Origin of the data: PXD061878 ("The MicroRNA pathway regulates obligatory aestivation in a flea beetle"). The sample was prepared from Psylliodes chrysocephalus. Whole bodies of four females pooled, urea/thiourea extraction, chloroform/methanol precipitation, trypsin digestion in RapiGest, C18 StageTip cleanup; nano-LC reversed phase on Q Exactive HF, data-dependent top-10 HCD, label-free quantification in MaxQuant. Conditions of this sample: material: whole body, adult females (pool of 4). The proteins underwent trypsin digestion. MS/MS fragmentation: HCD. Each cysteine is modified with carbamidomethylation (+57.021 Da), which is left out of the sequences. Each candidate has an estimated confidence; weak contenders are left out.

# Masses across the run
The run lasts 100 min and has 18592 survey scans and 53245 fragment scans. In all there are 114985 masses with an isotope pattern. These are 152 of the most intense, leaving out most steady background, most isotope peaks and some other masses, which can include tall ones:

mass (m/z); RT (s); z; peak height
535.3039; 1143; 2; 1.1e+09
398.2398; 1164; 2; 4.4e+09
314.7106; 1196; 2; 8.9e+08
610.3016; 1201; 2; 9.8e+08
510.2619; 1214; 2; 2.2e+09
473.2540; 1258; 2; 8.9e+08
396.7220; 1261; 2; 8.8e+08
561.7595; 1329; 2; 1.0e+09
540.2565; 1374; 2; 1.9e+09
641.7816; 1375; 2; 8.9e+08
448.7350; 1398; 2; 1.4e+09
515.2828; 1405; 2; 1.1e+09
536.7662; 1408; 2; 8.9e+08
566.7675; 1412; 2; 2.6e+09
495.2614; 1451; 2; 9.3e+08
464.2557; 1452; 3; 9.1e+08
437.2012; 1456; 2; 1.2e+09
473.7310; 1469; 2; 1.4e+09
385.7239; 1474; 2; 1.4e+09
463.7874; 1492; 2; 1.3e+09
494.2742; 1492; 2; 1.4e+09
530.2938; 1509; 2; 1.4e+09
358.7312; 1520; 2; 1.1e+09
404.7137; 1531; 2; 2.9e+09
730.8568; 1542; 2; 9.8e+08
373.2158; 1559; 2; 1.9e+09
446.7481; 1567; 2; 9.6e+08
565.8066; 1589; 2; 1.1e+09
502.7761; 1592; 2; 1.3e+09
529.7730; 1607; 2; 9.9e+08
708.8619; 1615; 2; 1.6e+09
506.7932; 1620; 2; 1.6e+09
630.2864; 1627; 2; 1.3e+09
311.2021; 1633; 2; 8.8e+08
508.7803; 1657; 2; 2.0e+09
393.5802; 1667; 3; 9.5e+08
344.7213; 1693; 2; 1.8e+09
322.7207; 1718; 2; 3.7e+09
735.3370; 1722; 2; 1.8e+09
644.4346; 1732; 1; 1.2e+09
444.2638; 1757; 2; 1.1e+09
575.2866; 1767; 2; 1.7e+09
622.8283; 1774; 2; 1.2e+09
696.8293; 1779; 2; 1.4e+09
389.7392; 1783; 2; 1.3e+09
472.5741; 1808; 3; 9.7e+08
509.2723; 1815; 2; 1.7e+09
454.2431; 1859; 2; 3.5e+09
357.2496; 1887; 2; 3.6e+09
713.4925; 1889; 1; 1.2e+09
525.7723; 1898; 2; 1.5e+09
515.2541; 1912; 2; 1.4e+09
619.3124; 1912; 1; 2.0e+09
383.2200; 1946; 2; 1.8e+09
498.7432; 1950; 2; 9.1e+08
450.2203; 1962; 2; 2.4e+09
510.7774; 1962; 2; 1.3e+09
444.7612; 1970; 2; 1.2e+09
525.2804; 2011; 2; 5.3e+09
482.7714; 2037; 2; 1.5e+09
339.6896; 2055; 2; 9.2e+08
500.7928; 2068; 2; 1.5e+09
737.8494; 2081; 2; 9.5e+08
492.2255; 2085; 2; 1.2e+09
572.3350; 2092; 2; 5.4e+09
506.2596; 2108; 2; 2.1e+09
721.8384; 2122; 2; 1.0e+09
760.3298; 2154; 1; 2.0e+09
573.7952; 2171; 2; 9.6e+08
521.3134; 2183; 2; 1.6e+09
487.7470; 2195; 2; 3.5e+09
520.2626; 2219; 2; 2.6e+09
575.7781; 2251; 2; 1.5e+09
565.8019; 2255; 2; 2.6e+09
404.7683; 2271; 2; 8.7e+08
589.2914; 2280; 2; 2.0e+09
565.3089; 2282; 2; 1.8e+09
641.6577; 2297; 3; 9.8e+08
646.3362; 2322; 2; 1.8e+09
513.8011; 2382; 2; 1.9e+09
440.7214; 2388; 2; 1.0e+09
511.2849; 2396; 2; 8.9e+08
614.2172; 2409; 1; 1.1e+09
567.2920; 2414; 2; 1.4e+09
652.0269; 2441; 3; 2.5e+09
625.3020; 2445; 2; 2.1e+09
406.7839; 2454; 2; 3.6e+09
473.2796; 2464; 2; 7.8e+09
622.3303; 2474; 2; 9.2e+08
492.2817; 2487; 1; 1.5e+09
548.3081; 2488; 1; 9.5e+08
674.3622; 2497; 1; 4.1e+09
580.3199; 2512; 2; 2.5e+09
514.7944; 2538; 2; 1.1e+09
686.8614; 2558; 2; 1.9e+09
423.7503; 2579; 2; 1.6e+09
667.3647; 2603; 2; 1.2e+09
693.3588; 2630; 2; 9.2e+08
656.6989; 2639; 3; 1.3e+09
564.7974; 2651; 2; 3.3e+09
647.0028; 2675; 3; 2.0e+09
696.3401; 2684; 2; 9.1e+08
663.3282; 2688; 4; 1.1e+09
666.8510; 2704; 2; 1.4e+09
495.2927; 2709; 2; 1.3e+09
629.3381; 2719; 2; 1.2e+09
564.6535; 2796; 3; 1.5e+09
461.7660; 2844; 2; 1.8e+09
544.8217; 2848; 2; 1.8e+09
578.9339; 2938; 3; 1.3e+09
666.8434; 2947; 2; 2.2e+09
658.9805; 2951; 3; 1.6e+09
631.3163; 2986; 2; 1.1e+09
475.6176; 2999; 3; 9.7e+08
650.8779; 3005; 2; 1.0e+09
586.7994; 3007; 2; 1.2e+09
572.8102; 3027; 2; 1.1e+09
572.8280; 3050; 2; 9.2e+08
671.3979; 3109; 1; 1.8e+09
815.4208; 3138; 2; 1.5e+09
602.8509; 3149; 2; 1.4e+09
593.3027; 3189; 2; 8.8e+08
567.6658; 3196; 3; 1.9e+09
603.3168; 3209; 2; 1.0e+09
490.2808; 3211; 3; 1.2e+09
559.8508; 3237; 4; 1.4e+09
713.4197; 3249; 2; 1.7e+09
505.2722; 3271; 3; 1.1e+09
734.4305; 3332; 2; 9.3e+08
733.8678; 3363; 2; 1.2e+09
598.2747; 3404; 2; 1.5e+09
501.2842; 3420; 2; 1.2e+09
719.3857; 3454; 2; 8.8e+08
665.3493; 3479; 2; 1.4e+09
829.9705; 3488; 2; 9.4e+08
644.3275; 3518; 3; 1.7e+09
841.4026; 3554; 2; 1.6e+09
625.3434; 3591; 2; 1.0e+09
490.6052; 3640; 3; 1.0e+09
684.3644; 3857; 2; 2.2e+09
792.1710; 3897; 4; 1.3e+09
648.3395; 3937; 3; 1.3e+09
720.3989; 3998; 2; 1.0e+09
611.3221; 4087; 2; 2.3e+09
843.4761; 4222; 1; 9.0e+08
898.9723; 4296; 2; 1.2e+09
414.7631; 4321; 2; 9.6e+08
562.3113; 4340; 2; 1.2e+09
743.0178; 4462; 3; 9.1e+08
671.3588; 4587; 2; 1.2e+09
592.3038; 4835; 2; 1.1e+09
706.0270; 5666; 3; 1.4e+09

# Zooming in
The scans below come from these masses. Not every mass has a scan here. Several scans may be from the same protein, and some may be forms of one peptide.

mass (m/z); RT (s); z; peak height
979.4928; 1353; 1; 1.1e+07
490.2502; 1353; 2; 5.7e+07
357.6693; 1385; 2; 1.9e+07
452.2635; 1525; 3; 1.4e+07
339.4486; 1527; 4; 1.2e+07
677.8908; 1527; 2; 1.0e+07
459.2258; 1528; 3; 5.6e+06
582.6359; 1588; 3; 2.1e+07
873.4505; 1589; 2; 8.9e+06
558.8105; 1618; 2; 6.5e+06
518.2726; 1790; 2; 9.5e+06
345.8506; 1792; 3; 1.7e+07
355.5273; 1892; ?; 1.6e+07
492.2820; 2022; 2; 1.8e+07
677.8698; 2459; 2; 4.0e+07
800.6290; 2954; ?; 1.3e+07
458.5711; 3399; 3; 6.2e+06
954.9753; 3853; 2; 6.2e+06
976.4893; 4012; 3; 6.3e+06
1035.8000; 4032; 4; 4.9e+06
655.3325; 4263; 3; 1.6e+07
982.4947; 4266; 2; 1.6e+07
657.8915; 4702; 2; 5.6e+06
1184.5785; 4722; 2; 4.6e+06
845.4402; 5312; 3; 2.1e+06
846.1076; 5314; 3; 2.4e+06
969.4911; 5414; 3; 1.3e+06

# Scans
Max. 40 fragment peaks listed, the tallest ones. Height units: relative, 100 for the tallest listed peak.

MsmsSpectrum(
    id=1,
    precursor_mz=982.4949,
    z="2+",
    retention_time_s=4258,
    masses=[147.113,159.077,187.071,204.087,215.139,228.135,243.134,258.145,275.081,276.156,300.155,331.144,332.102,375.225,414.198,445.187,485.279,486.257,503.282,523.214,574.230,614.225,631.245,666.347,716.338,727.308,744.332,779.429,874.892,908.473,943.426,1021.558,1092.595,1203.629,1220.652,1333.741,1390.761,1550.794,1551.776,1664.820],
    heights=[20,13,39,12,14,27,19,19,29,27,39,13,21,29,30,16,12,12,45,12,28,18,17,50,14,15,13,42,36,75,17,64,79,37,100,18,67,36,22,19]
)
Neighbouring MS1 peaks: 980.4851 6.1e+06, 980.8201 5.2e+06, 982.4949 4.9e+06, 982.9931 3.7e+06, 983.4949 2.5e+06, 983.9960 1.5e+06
Peak labels: y1 (147.11) | a2 (159.08) | b2 (187.07) | internal IE-CO (215.14) | internal LN (228.14) | internal IE (243.13) | y2-H2O (258.15) | internal NC (275.08) | y2 (276.16) | b3 (300.16) | internal CGI (331.14) | internal NCG (332.10) | y3 (375.23) | b4 (414.20) | internal LNCG (445.19) | y4-NH3 (486.26) | y4 (503.28) | b5 (574.23) | b6-NH3 (614.23) | b6 (631.25) | y5 (666.35) | a7 (716.34) | b7-NH3 (727.31) | b7 (744.33) | y6 (779.43) | y7 (908.47) | b9 (943.43) | y8 (1021.56) | y9 (1092.60) | y10-NH3 (1203.63) | y10 (1220.65) | y11 (1333.74) | y12 (1390.76) | y13 (1550.79) | y14 (1664.82)
Peptide: DALNCGIQAIELYQVEK - near certain, 99%

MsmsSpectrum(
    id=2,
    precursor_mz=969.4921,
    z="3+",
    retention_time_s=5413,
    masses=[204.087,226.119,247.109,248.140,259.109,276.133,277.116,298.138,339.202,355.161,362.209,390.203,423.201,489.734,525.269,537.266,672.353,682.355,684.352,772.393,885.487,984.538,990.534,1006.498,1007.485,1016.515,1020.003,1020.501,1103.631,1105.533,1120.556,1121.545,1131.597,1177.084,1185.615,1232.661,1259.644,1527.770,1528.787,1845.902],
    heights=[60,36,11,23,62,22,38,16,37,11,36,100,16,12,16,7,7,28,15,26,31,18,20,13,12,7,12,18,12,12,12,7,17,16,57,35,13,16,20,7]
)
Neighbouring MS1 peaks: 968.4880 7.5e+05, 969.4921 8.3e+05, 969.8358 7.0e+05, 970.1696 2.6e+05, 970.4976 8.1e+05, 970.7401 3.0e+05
Peak labels: internal PQ (226.12) | b2-H2O (259.11) | b2 (277.12) | internal PQL (339.20) | a3 (362.21) | b3 (390.20) | b4 (537.27) | y7 (772.39) | y8 (885.49) | y9 (984.54) | y18 2+ (1016.52) | y10 (1131.60) | y21-NH3 2+ (1177.08) | y21 2+ (1185.62) | y11 (1232.66) | y14-H2O (1528.79)
Peptide: (ac)-SFIFPQLWANNSNITFVLNSSHLSK - very likely, 90%

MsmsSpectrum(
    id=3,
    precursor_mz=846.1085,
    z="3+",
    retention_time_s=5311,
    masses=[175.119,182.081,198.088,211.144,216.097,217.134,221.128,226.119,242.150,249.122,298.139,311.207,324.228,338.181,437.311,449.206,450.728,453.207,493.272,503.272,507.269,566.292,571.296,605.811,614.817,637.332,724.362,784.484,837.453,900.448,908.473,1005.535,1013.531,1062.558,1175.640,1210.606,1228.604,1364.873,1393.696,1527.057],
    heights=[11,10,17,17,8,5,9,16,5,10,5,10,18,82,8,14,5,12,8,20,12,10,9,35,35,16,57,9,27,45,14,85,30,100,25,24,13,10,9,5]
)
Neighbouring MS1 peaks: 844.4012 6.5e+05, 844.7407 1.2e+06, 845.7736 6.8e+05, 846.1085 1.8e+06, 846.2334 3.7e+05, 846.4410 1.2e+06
Peak labels: y1 (175.12) | internal QS-H2O (198.09) | b2 (211.14) | internal QS (216.10) | internal GPA (226.12) | internal IQ (242.15) | b3 (324.23) | y2 (338.18) | b4 (437.31) | y3 (453.21) | y9 2+ (503.27) | y4 (566.29) | y5 (637.33) | y6 (724.36) | y7 (837.45) | b8 (900.45) | y9 (1005.54) | b9 (1013.53) | y10 (1062.56) | y11 (1175.64) | b11-H2O (1210.61)
Peptide: LPIISSCEIQSMLGPALSALDYR as its M+2 isotope - very likely, 95%

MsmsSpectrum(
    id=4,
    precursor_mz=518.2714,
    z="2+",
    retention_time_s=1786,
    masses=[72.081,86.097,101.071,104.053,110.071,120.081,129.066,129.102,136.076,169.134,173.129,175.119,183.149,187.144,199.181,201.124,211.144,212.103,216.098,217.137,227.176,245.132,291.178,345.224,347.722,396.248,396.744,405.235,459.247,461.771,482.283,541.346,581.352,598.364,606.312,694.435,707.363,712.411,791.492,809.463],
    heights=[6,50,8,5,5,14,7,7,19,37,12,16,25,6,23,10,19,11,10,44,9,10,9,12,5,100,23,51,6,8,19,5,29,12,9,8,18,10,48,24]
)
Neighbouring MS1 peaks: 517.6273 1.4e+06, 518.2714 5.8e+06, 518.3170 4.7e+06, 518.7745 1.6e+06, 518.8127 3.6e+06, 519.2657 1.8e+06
Peak labels: immonium L/I (86.10) | a2 (101.07) | immonium H (110.07) | immonium F (120.08) | b2 (129.07) | y1 (175.12) | b3 (216.10) | y3 (459.25) | y4 (606.31) | y5 (707.36)
Peptide: GASLTFHFR - near certain, 99%
Probably mixed in: LMPIVHGLR (2+, m/z 518.31): b2 (245.13) | y3 (345.22) | y4 (482.28) | y5 (581.35) | y6 (694.44) | y7 (791.49)

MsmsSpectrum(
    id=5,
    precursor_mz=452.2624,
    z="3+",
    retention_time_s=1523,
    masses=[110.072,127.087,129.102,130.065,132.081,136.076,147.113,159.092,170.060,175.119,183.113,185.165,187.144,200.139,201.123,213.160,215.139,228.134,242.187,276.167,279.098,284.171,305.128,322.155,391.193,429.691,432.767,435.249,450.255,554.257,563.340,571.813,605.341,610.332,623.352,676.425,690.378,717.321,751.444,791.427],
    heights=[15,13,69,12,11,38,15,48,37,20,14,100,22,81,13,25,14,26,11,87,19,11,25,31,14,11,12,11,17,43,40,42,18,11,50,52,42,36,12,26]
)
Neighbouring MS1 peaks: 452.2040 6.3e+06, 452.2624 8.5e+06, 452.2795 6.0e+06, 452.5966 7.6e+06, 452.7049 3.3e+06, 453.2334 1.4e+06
Peak labels: immonium H (110.07) | y1-H2O (129.10) | immonium Y (136.08) | y1 (147.11) | a2 (185.17) | b2 (213.16) | y2 (284.17) | y7 2+ (432.77) | y9 2+ (571.81) | y5-H2O (605.34) | y5 (623.35) | y6 (751.44)
Peptide: LVYDIKPEIHK - near certain, 99%

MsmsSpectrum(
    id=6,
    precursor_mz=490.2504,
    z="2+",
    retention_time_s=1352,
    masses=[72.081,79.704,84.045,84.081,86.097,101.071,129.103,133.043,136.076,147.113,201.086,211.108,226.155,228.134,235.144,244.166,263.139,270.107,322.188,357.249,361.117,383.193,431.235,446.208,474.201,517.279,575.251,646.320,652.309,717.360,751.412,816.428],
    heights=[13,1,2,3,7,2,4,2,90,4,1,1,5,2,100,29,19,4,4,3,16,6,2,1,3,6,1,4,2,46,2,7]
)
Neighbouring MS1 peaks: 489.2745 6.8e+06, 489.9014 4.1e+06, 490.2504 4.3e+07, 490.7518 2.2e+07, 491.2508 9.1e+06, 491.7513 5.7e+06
Peak labels: immonium V (72.08) | immonium E-H2O (84.05) | immonium K-NH3 (84.08) | immonium L/I (86.10) | y1-H2O (129.10) | immonium C(cam) (133.04) | immonium Y (136.08) | y1 (147.11) | internal AE (201.09) | y2-H2O (226.16) | a2 (235.14) | y2 (244.17) | b2 (263.14) | y3 (357.25) | internal AEC (361.12) | internal AECI (474.20) | y4 (517.28) | y5 (646.32) | y6 (717.36) | y7 (816.43)
Peptide: YVAECIPK - near certain, 99%

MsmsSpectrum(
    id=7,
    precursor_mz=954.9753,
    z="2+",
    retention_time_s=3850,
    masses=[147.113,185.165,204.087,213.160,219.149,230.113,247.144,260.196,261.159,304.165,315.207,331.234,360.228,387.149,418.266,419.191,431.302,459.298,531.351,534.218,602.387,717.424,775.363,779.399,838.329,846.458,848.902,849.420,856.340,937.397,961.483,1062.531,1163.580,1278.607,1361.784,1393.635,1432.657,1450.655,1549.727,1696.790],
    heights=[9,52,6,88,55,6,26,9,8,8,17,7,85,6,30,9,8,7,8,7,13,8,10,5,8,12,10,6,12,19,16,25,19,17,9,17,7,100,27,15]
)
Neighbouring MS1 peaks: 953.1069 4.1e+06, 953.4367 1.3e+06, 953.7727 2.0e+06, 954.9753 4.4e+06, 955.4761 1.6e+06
Peak labels: y1 (147.11) | a2 (185.17) | b2 (213.16) | internal FV-CO (219.15) | internal FV (247.14) | y2 (260.20) | internal IF (261.16) | internal FVG (304.17) | y3 (331.23) | b3 (360.23) | internal VGDD (387.15) | y4 (418.27) | internal FVGD (419.19) | a4 (431.30) | b4 (459.30) | y5 (531.35) | y6 (602.39) | y15 2+ (775.36) | y8 (846.46) | y16 2+ (848.90) | y9 (961.48) | y10 (1062.53) | y11 (1163.58) | y12 (1278.61) | y13 (1393.64) | y14-H2O (1432.66) | y14 (1450.66) | y15 (1549.73) | y16 (1696.79)
Peptide: VIFVGDDTTDEDAISALK - near certain, 99%

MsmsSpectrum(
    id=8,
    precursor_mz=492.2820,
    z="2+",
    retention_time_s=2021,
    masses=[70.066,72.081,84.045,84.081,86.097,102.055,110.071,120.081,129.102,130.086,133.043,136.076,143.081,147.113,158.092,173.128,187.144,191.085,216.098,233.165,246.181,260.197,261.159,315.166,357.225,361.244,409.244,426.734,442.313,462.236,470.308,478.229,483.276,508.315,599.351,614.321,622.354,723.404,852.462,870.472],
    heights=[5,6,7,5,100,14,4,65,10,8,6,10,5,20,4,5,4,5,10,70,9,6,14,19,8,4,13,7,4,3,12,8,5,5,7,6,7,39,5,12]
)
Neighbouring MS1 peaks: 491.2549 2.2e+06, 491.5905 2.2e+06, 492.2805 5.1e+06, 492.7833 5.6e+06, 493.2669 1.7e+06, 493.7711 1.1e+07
Peak labels: immonium V (72.08) | immonium K-NH3 (84.08) | immonium L/I (86.10) | immonium F (120.08) | y1-H2O (129.10) | y1-NH3 (130.09) | immonium Y (136.08) | y1 (147.11) | internal TN (216.10) | a2 (233.17) | y2 (246.18) | b2 (261.16) | internal TNV (315.17) | y3 (409.24) | y7-H2O 2+ (426.73) | internal FTNV (462.24) | internal TNVY (478.23) | precursor-H2O 2+ (483.28) | y4 (508.32) | y5 (622.35) | y6 (723.40) | y7-H2O (852.46) | y7 (870.47)
Peptide: LFTNVYVK - near certain, 99%

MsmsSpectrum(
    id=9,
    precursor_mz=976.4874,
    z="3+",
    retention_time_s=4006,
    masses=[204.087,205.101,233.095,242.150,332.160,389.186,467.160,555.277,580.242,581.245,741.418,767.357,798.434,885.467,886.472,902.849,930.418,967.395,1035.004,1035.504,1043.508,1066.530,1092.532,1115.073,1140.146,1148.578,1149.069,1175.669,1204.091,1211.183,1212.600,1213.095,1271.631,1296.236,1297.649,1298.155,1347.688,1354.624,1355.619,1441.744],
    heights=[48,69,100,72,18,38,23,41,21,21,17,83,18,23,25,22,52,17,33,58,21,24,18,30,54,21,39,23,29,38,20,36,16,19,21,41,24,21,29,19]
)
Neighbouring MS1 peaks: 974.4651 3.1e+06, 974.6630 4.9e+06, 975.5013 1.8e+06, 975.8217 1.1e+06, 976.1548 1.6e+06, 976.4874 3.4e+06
Peak labels: a2 (205.10) | b2 (233.10) | internal IQ (242.15) | b3 (332.16) | b4 (389.19) | y5 (555.28) | y7 (767.36) | y8 (930.42) | y19 2+ (1035.00) | y19 2+ M+1 (1035.50) | y9 (1043.51) | y21 2+ (1148.58) | y22-NH3 2+ (1204.09) | y22 2+ (1212.60) | y22 2+ M+1 (1213.10) | y11 (1271.63) | y24 2+ (1297.65) | y24 2+ M+1 (1298.16) | b13 (1347.69) | y13 (1441.74)
Peptide: TMVGIQNITFAGNHGLEVIYPDGSTYK as its M+2 isotope - very likely, 85%; alternatively TMVGIQN(deam)ITFAGNHGLEVIYPDGSTYK as its M+1 isotope - long shot, 5%
The 1 Da shift has two readings: isotope or deamidation.

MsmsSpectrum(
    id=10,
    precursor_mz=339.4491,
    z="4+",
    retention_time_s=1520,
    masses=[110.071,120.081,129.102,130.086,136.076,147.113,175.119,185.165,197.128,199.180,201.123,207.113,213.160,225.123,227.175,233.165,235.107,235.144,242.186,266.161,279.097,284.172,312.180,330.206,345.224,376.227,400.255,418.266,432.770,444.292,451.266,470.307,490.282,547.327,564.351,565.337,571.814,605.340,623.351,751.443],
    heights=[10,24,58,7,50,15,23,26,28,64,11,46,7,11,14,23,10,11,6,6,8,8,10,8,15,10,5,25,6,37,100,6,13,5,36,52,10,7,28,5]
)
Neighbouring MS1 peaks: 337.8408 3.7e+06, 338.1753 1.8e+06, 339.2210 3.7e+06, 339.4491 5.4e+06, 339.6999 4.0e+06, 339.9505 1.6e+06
Same neutral mass as scan 5, at another charge and at about the same time. Shared peaks include that scan's b2, y1, y2, y5, y6, y7 2+ and y9 2+.
Peak labels: immonium H (110.07) | y1-H2O (129.10) | y1-NH3 (130.09) | immonium Y (136.08) | y1 (147.11) | a2 (185.17) | b2 (213.16) | y2-H2O (266.16) | y2 (284.17) | y5 2+ (312.18) | b3 (376.23) | y7 2+ (432.77) | y8 2+ (490.28) | y9 2+ (571.81) | y5-H2O (605.34) | y5 (623.35) | y6 (751.44)
Peptide: LVYDIKPEIHK - near certain, 99%

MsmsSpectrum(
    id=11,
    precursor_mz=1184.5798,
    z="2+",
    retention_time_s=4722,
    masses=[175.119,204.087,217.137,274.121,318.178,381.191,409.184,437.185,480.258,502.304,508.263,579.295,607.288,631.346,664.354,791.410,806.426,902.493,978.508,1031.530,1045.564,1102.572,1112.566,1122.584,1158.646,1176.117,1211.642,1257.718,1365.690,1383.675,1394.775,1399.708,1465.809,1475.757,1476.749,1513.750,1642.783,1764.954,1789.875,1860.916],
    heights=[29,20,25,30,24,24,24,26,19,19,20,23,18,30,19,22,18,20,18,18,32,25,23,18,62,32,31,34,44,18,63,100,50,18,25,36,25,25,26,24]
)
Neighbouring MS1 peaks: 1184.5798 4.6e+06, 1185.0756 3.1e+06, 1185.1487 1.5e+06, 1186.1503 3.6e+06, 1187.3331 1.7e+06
Peak labels: y3 (318.18) | a4 (381.19) | b4 (409.18) | a5 (480.26) | y5 (502.30) | b5 (508.26) | b6 (579.30) | y6 (631.35) | y9 (902.49) | y10 (1031.53) | y11 (1102.57) | y14 (1399.71) | y15 (1513.75) | y16 (1642.78) | y17 (1789.88) | y18 (1860.92)
Peptide: GFGFVAFENPEAAETAVEALNGK - near certain, 99%

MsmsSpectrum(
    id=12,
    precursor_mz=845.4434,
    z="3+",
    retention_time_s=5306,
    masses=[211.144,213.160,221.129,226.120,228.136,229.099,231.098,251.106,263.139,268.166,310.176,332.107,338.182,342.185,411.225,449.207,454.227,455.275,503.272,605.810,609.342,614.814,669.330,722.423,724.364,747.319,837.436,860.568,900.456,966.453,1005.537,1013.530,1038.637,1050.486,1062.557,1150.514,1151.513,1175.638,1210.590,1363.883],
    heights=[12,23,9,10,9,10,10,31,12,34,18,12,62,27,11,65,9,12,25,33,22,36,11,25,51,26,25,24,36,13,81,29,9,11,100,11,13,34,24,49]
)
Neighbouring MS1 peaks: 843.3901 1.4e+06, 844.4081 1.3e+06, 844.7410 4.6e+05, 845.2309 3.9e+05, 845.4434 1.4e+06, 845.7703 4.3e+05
Peak labels: b2 (211.14) | internal GPA (226.12) | internal LGP (268.17) | y2 (338.18) | y9 2+ (503.27) | y6 (724.36) | y7 (837.44) | b8 (900.46) | y9 (1005.54) | b9 (1013.53) | y10 (1062.56) | y11 (1175.64)
Peptide: LPIISSCEIQSMLGPALSALDYR - very likely, 90%

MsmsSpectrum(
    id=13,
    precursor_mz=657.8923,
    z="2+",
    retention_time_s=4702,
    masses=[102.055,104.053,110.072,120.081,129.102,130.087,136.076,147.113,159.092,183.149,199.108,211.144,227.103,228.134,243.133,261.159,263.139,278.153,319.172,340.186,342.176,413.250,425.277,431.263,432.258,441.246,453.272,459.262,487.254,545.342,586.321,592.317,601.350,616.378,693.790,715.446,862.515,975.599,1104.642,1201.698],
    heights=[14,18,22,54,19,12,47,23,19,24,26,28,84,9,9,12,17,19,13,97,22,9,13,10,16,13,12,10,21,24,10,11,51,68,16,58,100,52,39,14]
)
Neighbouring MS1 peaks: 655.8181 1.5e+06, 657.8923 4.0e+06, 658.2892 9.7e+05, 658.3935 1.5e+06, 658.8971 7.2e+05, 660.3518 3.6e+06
Peak labels: immonium E (102.06) | immonium F (120.08) | a2 (183.15) | internal PE-CO (199.11) | b2 (211.14) | internal PE (227.10) | internal EI (243.13) | internal IF (261.16) | y3 (319.17) | b3 (340.19) | a4 (425.28) | internal IFVA (431.26) | y4 (432.26) | b4 (453.27) | internal PEIF (487.25) | y5 (545.34) | internal PEIFV (586.32) | y11 2+ (601.35) | y6 (616.38) | y7 (715.45) | y8 (862.52) | y9 (975.60) | y10 (1104.64) | y11 (1201.70)
Peptide: IPEIFVAIISGR - near certain, 99%

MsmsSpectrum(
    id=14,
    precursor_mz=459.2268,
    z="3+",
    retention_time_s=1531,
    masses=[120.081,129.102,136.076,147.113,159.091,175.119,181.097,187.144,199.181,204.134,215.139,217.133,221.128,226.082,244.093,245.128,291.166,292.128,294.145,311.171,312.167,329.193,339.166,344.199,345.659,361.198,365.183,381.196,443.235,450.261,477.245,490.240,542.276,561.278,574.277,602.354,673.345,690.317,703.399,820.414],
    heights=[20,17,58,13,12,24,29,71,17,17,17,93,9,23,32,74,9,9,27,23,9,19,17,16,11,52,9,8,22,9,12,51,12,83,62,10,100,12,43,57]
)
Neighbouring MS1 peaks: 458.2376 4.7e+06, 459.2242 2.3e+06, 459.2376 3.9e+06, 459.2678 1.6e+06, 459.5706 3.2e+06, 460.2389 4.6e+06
Peak labels: y1-H2O (129.10) | immonium Y (136.08) | y1 (147.11) | immonium W (159.09) | y2 (204.13) | b2 (292.13) | y9 2+ (542.28)
Peptide: YQPTWHCVVGK as its M+1 isotope - toss-up, 50%

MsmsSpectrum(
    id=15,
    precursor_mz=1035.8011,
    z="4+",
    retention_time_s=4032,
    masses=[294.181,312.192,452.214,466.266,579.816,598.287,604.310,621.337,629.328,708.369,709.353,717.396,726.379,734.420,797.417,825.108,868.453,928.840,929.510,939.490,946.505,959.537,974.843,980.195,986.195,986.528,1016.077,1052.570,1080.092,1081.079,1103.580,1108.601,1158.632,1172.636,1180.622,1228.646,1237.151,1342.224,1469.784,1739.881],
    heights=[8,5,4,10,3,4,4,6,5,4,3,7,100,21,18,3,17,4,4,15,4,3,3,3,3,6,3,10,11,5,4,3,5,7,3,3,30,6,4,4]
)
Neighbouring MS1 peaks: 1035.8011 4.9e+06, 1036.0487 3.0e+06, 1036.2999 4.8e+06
Peak labels: internal PLT-H2O (294.18) | internal PLT (312.19) | internal PPQE (452.21) | b6-NH3 (604.31) | b6 (621.34) | y5 (629.33) | y6-H2O (708.37) | y6-NH3 (709.35) | b7-NH3 (717.40) | y6 (726.38) | b7 (734.42) | y7 (797.42) | y8 (868.45) | y9 (939.49) | b10 (959.54) | y10 (1052.57) | b21 2+ (1080.09) | y32 3+ (1103.58) | b22 2+ (1108.60) | b12 (1158.63) | b23 2+ (1172.64) | b24-NH3 2+ (1228.65) | b24 2+ (1237.15) | b26 2+ (1342.22) | b29-H2O 2+ (1469.78)
Peptide: NPPQALLPGAQAPVQQAVHIQGQEPLTATMLAAAPPQEQK as its M+1 isotope - very likely, 90%

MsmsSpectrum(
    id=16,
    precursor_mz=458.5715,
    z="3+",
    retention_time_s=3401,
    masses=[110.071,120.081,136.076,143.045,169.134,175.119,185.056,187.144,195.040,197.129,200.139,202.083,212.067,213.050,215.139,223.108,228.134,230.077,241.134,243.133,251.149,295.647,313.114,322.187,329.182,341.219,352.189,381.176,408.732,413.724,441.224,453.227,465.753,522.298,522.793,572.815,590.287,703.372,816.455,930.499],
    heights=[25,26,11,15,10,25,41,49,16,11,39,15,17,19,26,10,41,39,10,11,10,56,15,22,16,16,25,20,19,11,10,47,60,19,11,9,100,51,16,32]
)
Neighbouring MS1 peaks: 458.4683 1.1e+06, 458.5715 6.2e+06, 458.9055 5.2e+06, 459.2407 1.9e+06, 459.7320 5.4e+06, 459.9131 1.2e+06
Peak labels: immonium H (110.07) | immonium F (120.08) | y1 (175.12) | internal TI-CO (187.14) | internal TI-H2O (197.13) | internal IN-CO (200.14) | a2 (202.08) | b2-H2O (212.07) | b2-NH3 (213.05) | internal TI (215.14) | internal IN (228.13) | b2 (230.08) | internal IH (251.15) | y4 2+ (295.65) | b3-H2O (313.11) | y2 (322.19) | internal NTI (329.18) | internal INL (341.22) | y5 2+ (352.19) | y6 2+ (408.73) | y3 (453.23) | y7 2+ (465.75) | y8 2+ (522.30) | y9 2+ (572.82) | y4 (590.29) | y5 (703.37) | y6 (816.46) | y7 (930.50)
Peptide: DNTINLIHMFR - near certain, 99%

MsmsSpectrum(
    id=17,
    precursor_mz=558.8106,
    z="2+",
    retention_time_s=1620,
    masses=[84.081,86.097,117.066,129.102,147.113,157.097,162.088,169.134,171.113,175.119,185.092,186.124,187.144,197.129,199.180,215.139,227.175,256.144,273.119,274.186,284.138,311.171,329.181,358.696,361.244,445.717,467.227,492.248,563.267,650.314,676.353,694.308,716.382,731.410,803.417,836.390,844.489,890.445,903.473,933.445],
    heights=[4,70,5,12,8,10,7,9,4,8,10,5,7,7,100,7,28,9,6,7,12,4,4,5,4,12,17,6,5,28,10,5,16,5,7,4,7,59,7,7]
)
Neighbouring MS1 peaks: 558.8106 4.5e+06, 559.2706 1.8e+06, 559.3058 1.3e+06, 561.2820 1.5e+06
Peak labels: immonium K-NH3 (84.08) | immonium L/I (86.10) | y1-H2O (129.10) | y1 (147.11) | internal SP-CO (157.10) | internal SP (185.09) | a2 (199.18) | b2 (227.18) | y6 2+ (358.70) | y3 (361.24) | y6 (716.38) | y7 (803.42) | y8 (890.45)
Peptide: LISSPEETLK - near certain, 99%
Probably mixed in: LTNIITEEGK (2+, m/z 559.31): b2 (215.14) | b3 (329.18) | y5 (563.27) | y6 (676.35) | y8 (903.47)

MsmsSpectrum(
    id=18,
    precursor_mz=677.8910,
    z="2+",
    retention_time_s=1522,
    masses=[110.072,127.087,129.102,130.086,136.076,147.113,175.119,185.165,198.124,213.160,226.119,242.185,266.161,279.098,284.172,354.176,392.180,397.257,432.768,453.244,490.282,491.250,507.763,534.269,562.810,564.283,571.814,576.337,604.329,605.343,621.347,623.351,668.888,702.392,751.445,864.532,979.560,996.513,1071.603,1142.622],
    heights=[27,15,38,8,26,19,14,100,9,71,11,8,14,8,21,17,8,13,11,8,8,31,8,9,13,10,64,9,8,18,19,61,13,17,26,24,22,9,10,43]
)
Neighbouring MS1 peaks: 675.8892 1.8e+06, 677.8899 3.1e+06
Same neutral mass as scan 10, in a different charge state and at about the same time. The peaks in common include scan 10's b2, y1, y2, y5, y6, y7 2+, y8 2+ and y9 2+.
Peak labels: immonium H (110.07) | y1-H2O (129.10) | y1-NH3 (130.09) | immonium Y (136.08) | y1 (147.11) | a2 (185.17) | b2 (213.16) | internal IK (242.19) | y2-H2O (266.16) | internal YD (279.10) | y2 (284.17) | internal YDI (392.18) | y3 (397.26) | y7 2+ (432.77) | y8 2+ (490.28) | b4 (491.25) | y9-H2O 2+ (562.81) | y9 2+ (571.81) | a5 (576.34) | b5 (604.33) | y5-H2O (605.34) | y10 2+ (621.35) | y5 (623.35) | precursor-H2O 2+ (668.89) | y6 (751.45) | y7 (864.53) | y8 (979.56) | b9 (1071.60) | y9 (1142.62)
Peptide: LVYDIKPEIHK - near certain, 99%

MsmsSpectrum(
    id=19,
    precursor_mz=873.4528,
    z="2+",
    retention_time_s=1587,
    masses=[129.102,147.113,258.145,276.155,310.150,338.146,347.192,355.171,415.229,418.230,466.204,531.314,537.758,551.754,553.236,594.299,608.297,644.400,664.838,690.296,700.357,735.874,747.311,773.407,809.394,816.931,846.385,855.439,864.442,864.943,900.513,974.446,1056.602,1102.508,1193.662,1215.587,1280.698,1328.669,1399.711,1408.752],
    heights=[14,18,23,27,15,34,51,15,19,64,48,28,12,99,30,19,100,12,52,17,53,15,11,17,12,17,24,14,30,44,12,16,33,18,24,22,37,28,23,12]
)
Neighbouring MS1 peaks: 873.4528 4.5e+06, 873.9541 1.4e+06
Peak labels: y1-H2O (129.10) | y1 (147.11) | y2-H2O (258.15) | y2 (276.16) | a3 (310.15) | b3 (338.15) | y3 (347.19) | y4 (418.23) | b4 (466.20) | y5 (531.31) | b10 2+ (551.75) | b5 (553.24) | b11 2+ (608.30) | y6 (644.40) | b12 2+ (664.84) | b6 (690.30) | b13 2+ (700.36) | b14 2+ (735.87) | b7 (747.31) | y14 2+ (773.41) | y15 2+ (816.93) | b8 (846.39) | precursor-H2O 2+ (864.44) | precursor-NH3 2+ (864.94) | y8 (900.51) | b9 (974.45) | y10 (1056.60) | b10 (1102.51) | y11 (1193.66) | b11 (1215.59) | y12 (1280.70) | b12 (1328.67) | b13 (1399.71) | y13 (1408.75)
Peptide: (ac)-ASHQSHGVQQLLAAEK - near certain, 99%

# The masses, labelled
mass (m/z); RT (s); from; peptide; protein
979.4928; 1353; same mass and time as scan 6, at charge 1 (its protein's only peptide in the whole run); YVAECIPK; NADH dehydrogenase [ubiquinone] iron-sulfur protein 3, mitochondrial (A0A9P0CWK5) (rests on one peptide)
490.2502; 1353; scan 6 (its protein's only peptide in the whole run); YVAECIPK; NADH dehydrogenase [ubiquinone] iron-sulfur protein 3, mitochondrial (A0A9P0CWK5) (rests on one peptide)
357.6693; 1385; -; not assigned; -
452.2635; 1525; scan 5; LVYDIKPEIHK; V-type proton ATPase subunit G (A0A9P0CMW5)
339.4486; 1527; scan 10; LVYDIKPEIHK; V-type proton ATPase subunit G (A0A9P0CMW5)
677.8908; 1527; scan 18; LVYDIKPEIHK; V-type proton ATPase subunit G (A0A9P0CMW5)
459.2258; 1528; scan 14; YQPTWHCVVGK as its M+1 isotope (only a guess); Dynein light chain (A0A9P0GB20), if the peptide is right
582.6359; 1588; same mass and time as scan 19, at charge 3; (ac)-ASHQSHGVQQLLAAEK; V-type proton ATPase subunit G (A0A9P0CMW5)
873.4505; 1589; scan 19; (ac)-ASHQSHGVQQLLAAEK; V-type proton ATPase subunit G (A0A9P0CMW5)
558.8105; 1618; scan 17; LISSPEETLK; Trehalose 6-phosphate phosphatase (A0A9P0G3K2)
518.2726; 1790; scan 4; GASLTFHFR; Trehalose 6-phosphate phosphatase (A0A9P0G3K2)
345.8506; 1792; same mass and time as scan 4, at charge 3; GASLTFHFR; Trehalose 6-phosphate phosphatase (A0A9P0G3K2)
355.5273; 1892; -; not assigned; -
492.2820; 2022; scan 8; LFTNVYVK; Polyadenylate-binding protein (A0A9P0CNQ4)
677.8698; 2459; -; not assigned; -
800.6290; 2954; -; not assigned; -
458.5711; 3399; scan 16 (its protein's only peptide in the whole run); DNTINLIHMFR; Arp2/3 complex 34 kDa subunit (A0A9P0C7K7) (rests on one peptide)
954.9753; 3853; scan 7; VIFVGDDTTDEDAISALK; Trehalose 6-phosphate phosphatase (A0A9P0G3K2)
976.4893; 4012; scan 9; TMVGIQNITFAGNHGLEVIYPDGSTYK as its M+2 isotope; Trehalose 6-phosphate phosphatase (A0A9P0G3K2)
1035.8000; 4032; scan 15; NPPQALLPGAQAPVQQAVHIQGQEPLTATMLAAAPPQEQK as its M+1 isotope; Polyadenylate-binding protein (A0A9P0CNQ4)
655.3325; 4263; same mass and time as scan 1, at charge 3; DALNCGIQAIELYQVEK; Dynein light chain (A0A9P0GB20)
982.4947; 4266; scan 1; DALNCGIQAIELYQVEK; Dynein light chain (A0A9P0GB20)
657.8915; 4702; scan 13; IPEIFVAIISGR; Trehalose 6-phosphate phosphatase (A0A9P0G3K2)
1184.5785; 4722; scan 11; GFGFVAFENPEAAETAVEALNGK; Polyadenylate-binding protein (A0A9P0CNQ4)
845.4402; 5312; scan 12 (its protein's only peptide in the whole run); LPIISSCEIQSMLGPALSALDYR; Uncharacterized protein (A0A9P0D0W5) (rests on one peptide)
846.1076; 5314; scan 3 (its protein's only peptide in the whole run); LPIISSCEIQSMLGPALSALDYR as its M+2 isotope; Uncharacterized protein (A0A9P0D0W5) (rests on one peptide)
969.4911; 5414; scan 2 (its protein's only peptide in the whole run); (ac)-SFIFPQLWANNSNITFVLNSSHLSK; Methyltransferase type 11 domain-containing protein (A0A9P0CXM4) (rests on one peptide)

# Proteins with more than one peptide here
- Scans 4, 7, 9, 13 and 17: 5 peptides of Trehalose 6-phosphate phosphatase (PSYICH_LOCUS522, A0A9P0G3K2). These scans cover residues 62-73, 80-106, 139-147, 211-228 and 249-258 of its 269 residues.
- Scans 5, 10, 18 and 19: 2 peptides of V-type proton ATPase subunit G (PSYICH_LOCUS2577, A0A9P0CMW5). These scans cover residues 2-17 and 103-113 of its 117 residues.
- Scans 8, 11 and 15: 3 peptides of Polyadenylate-binding protein (PSYICH_LOCUS4465, A0A9P0CNQ4). These scans cover residues 190-197, 233-255 and 516-555 of its 626 residues.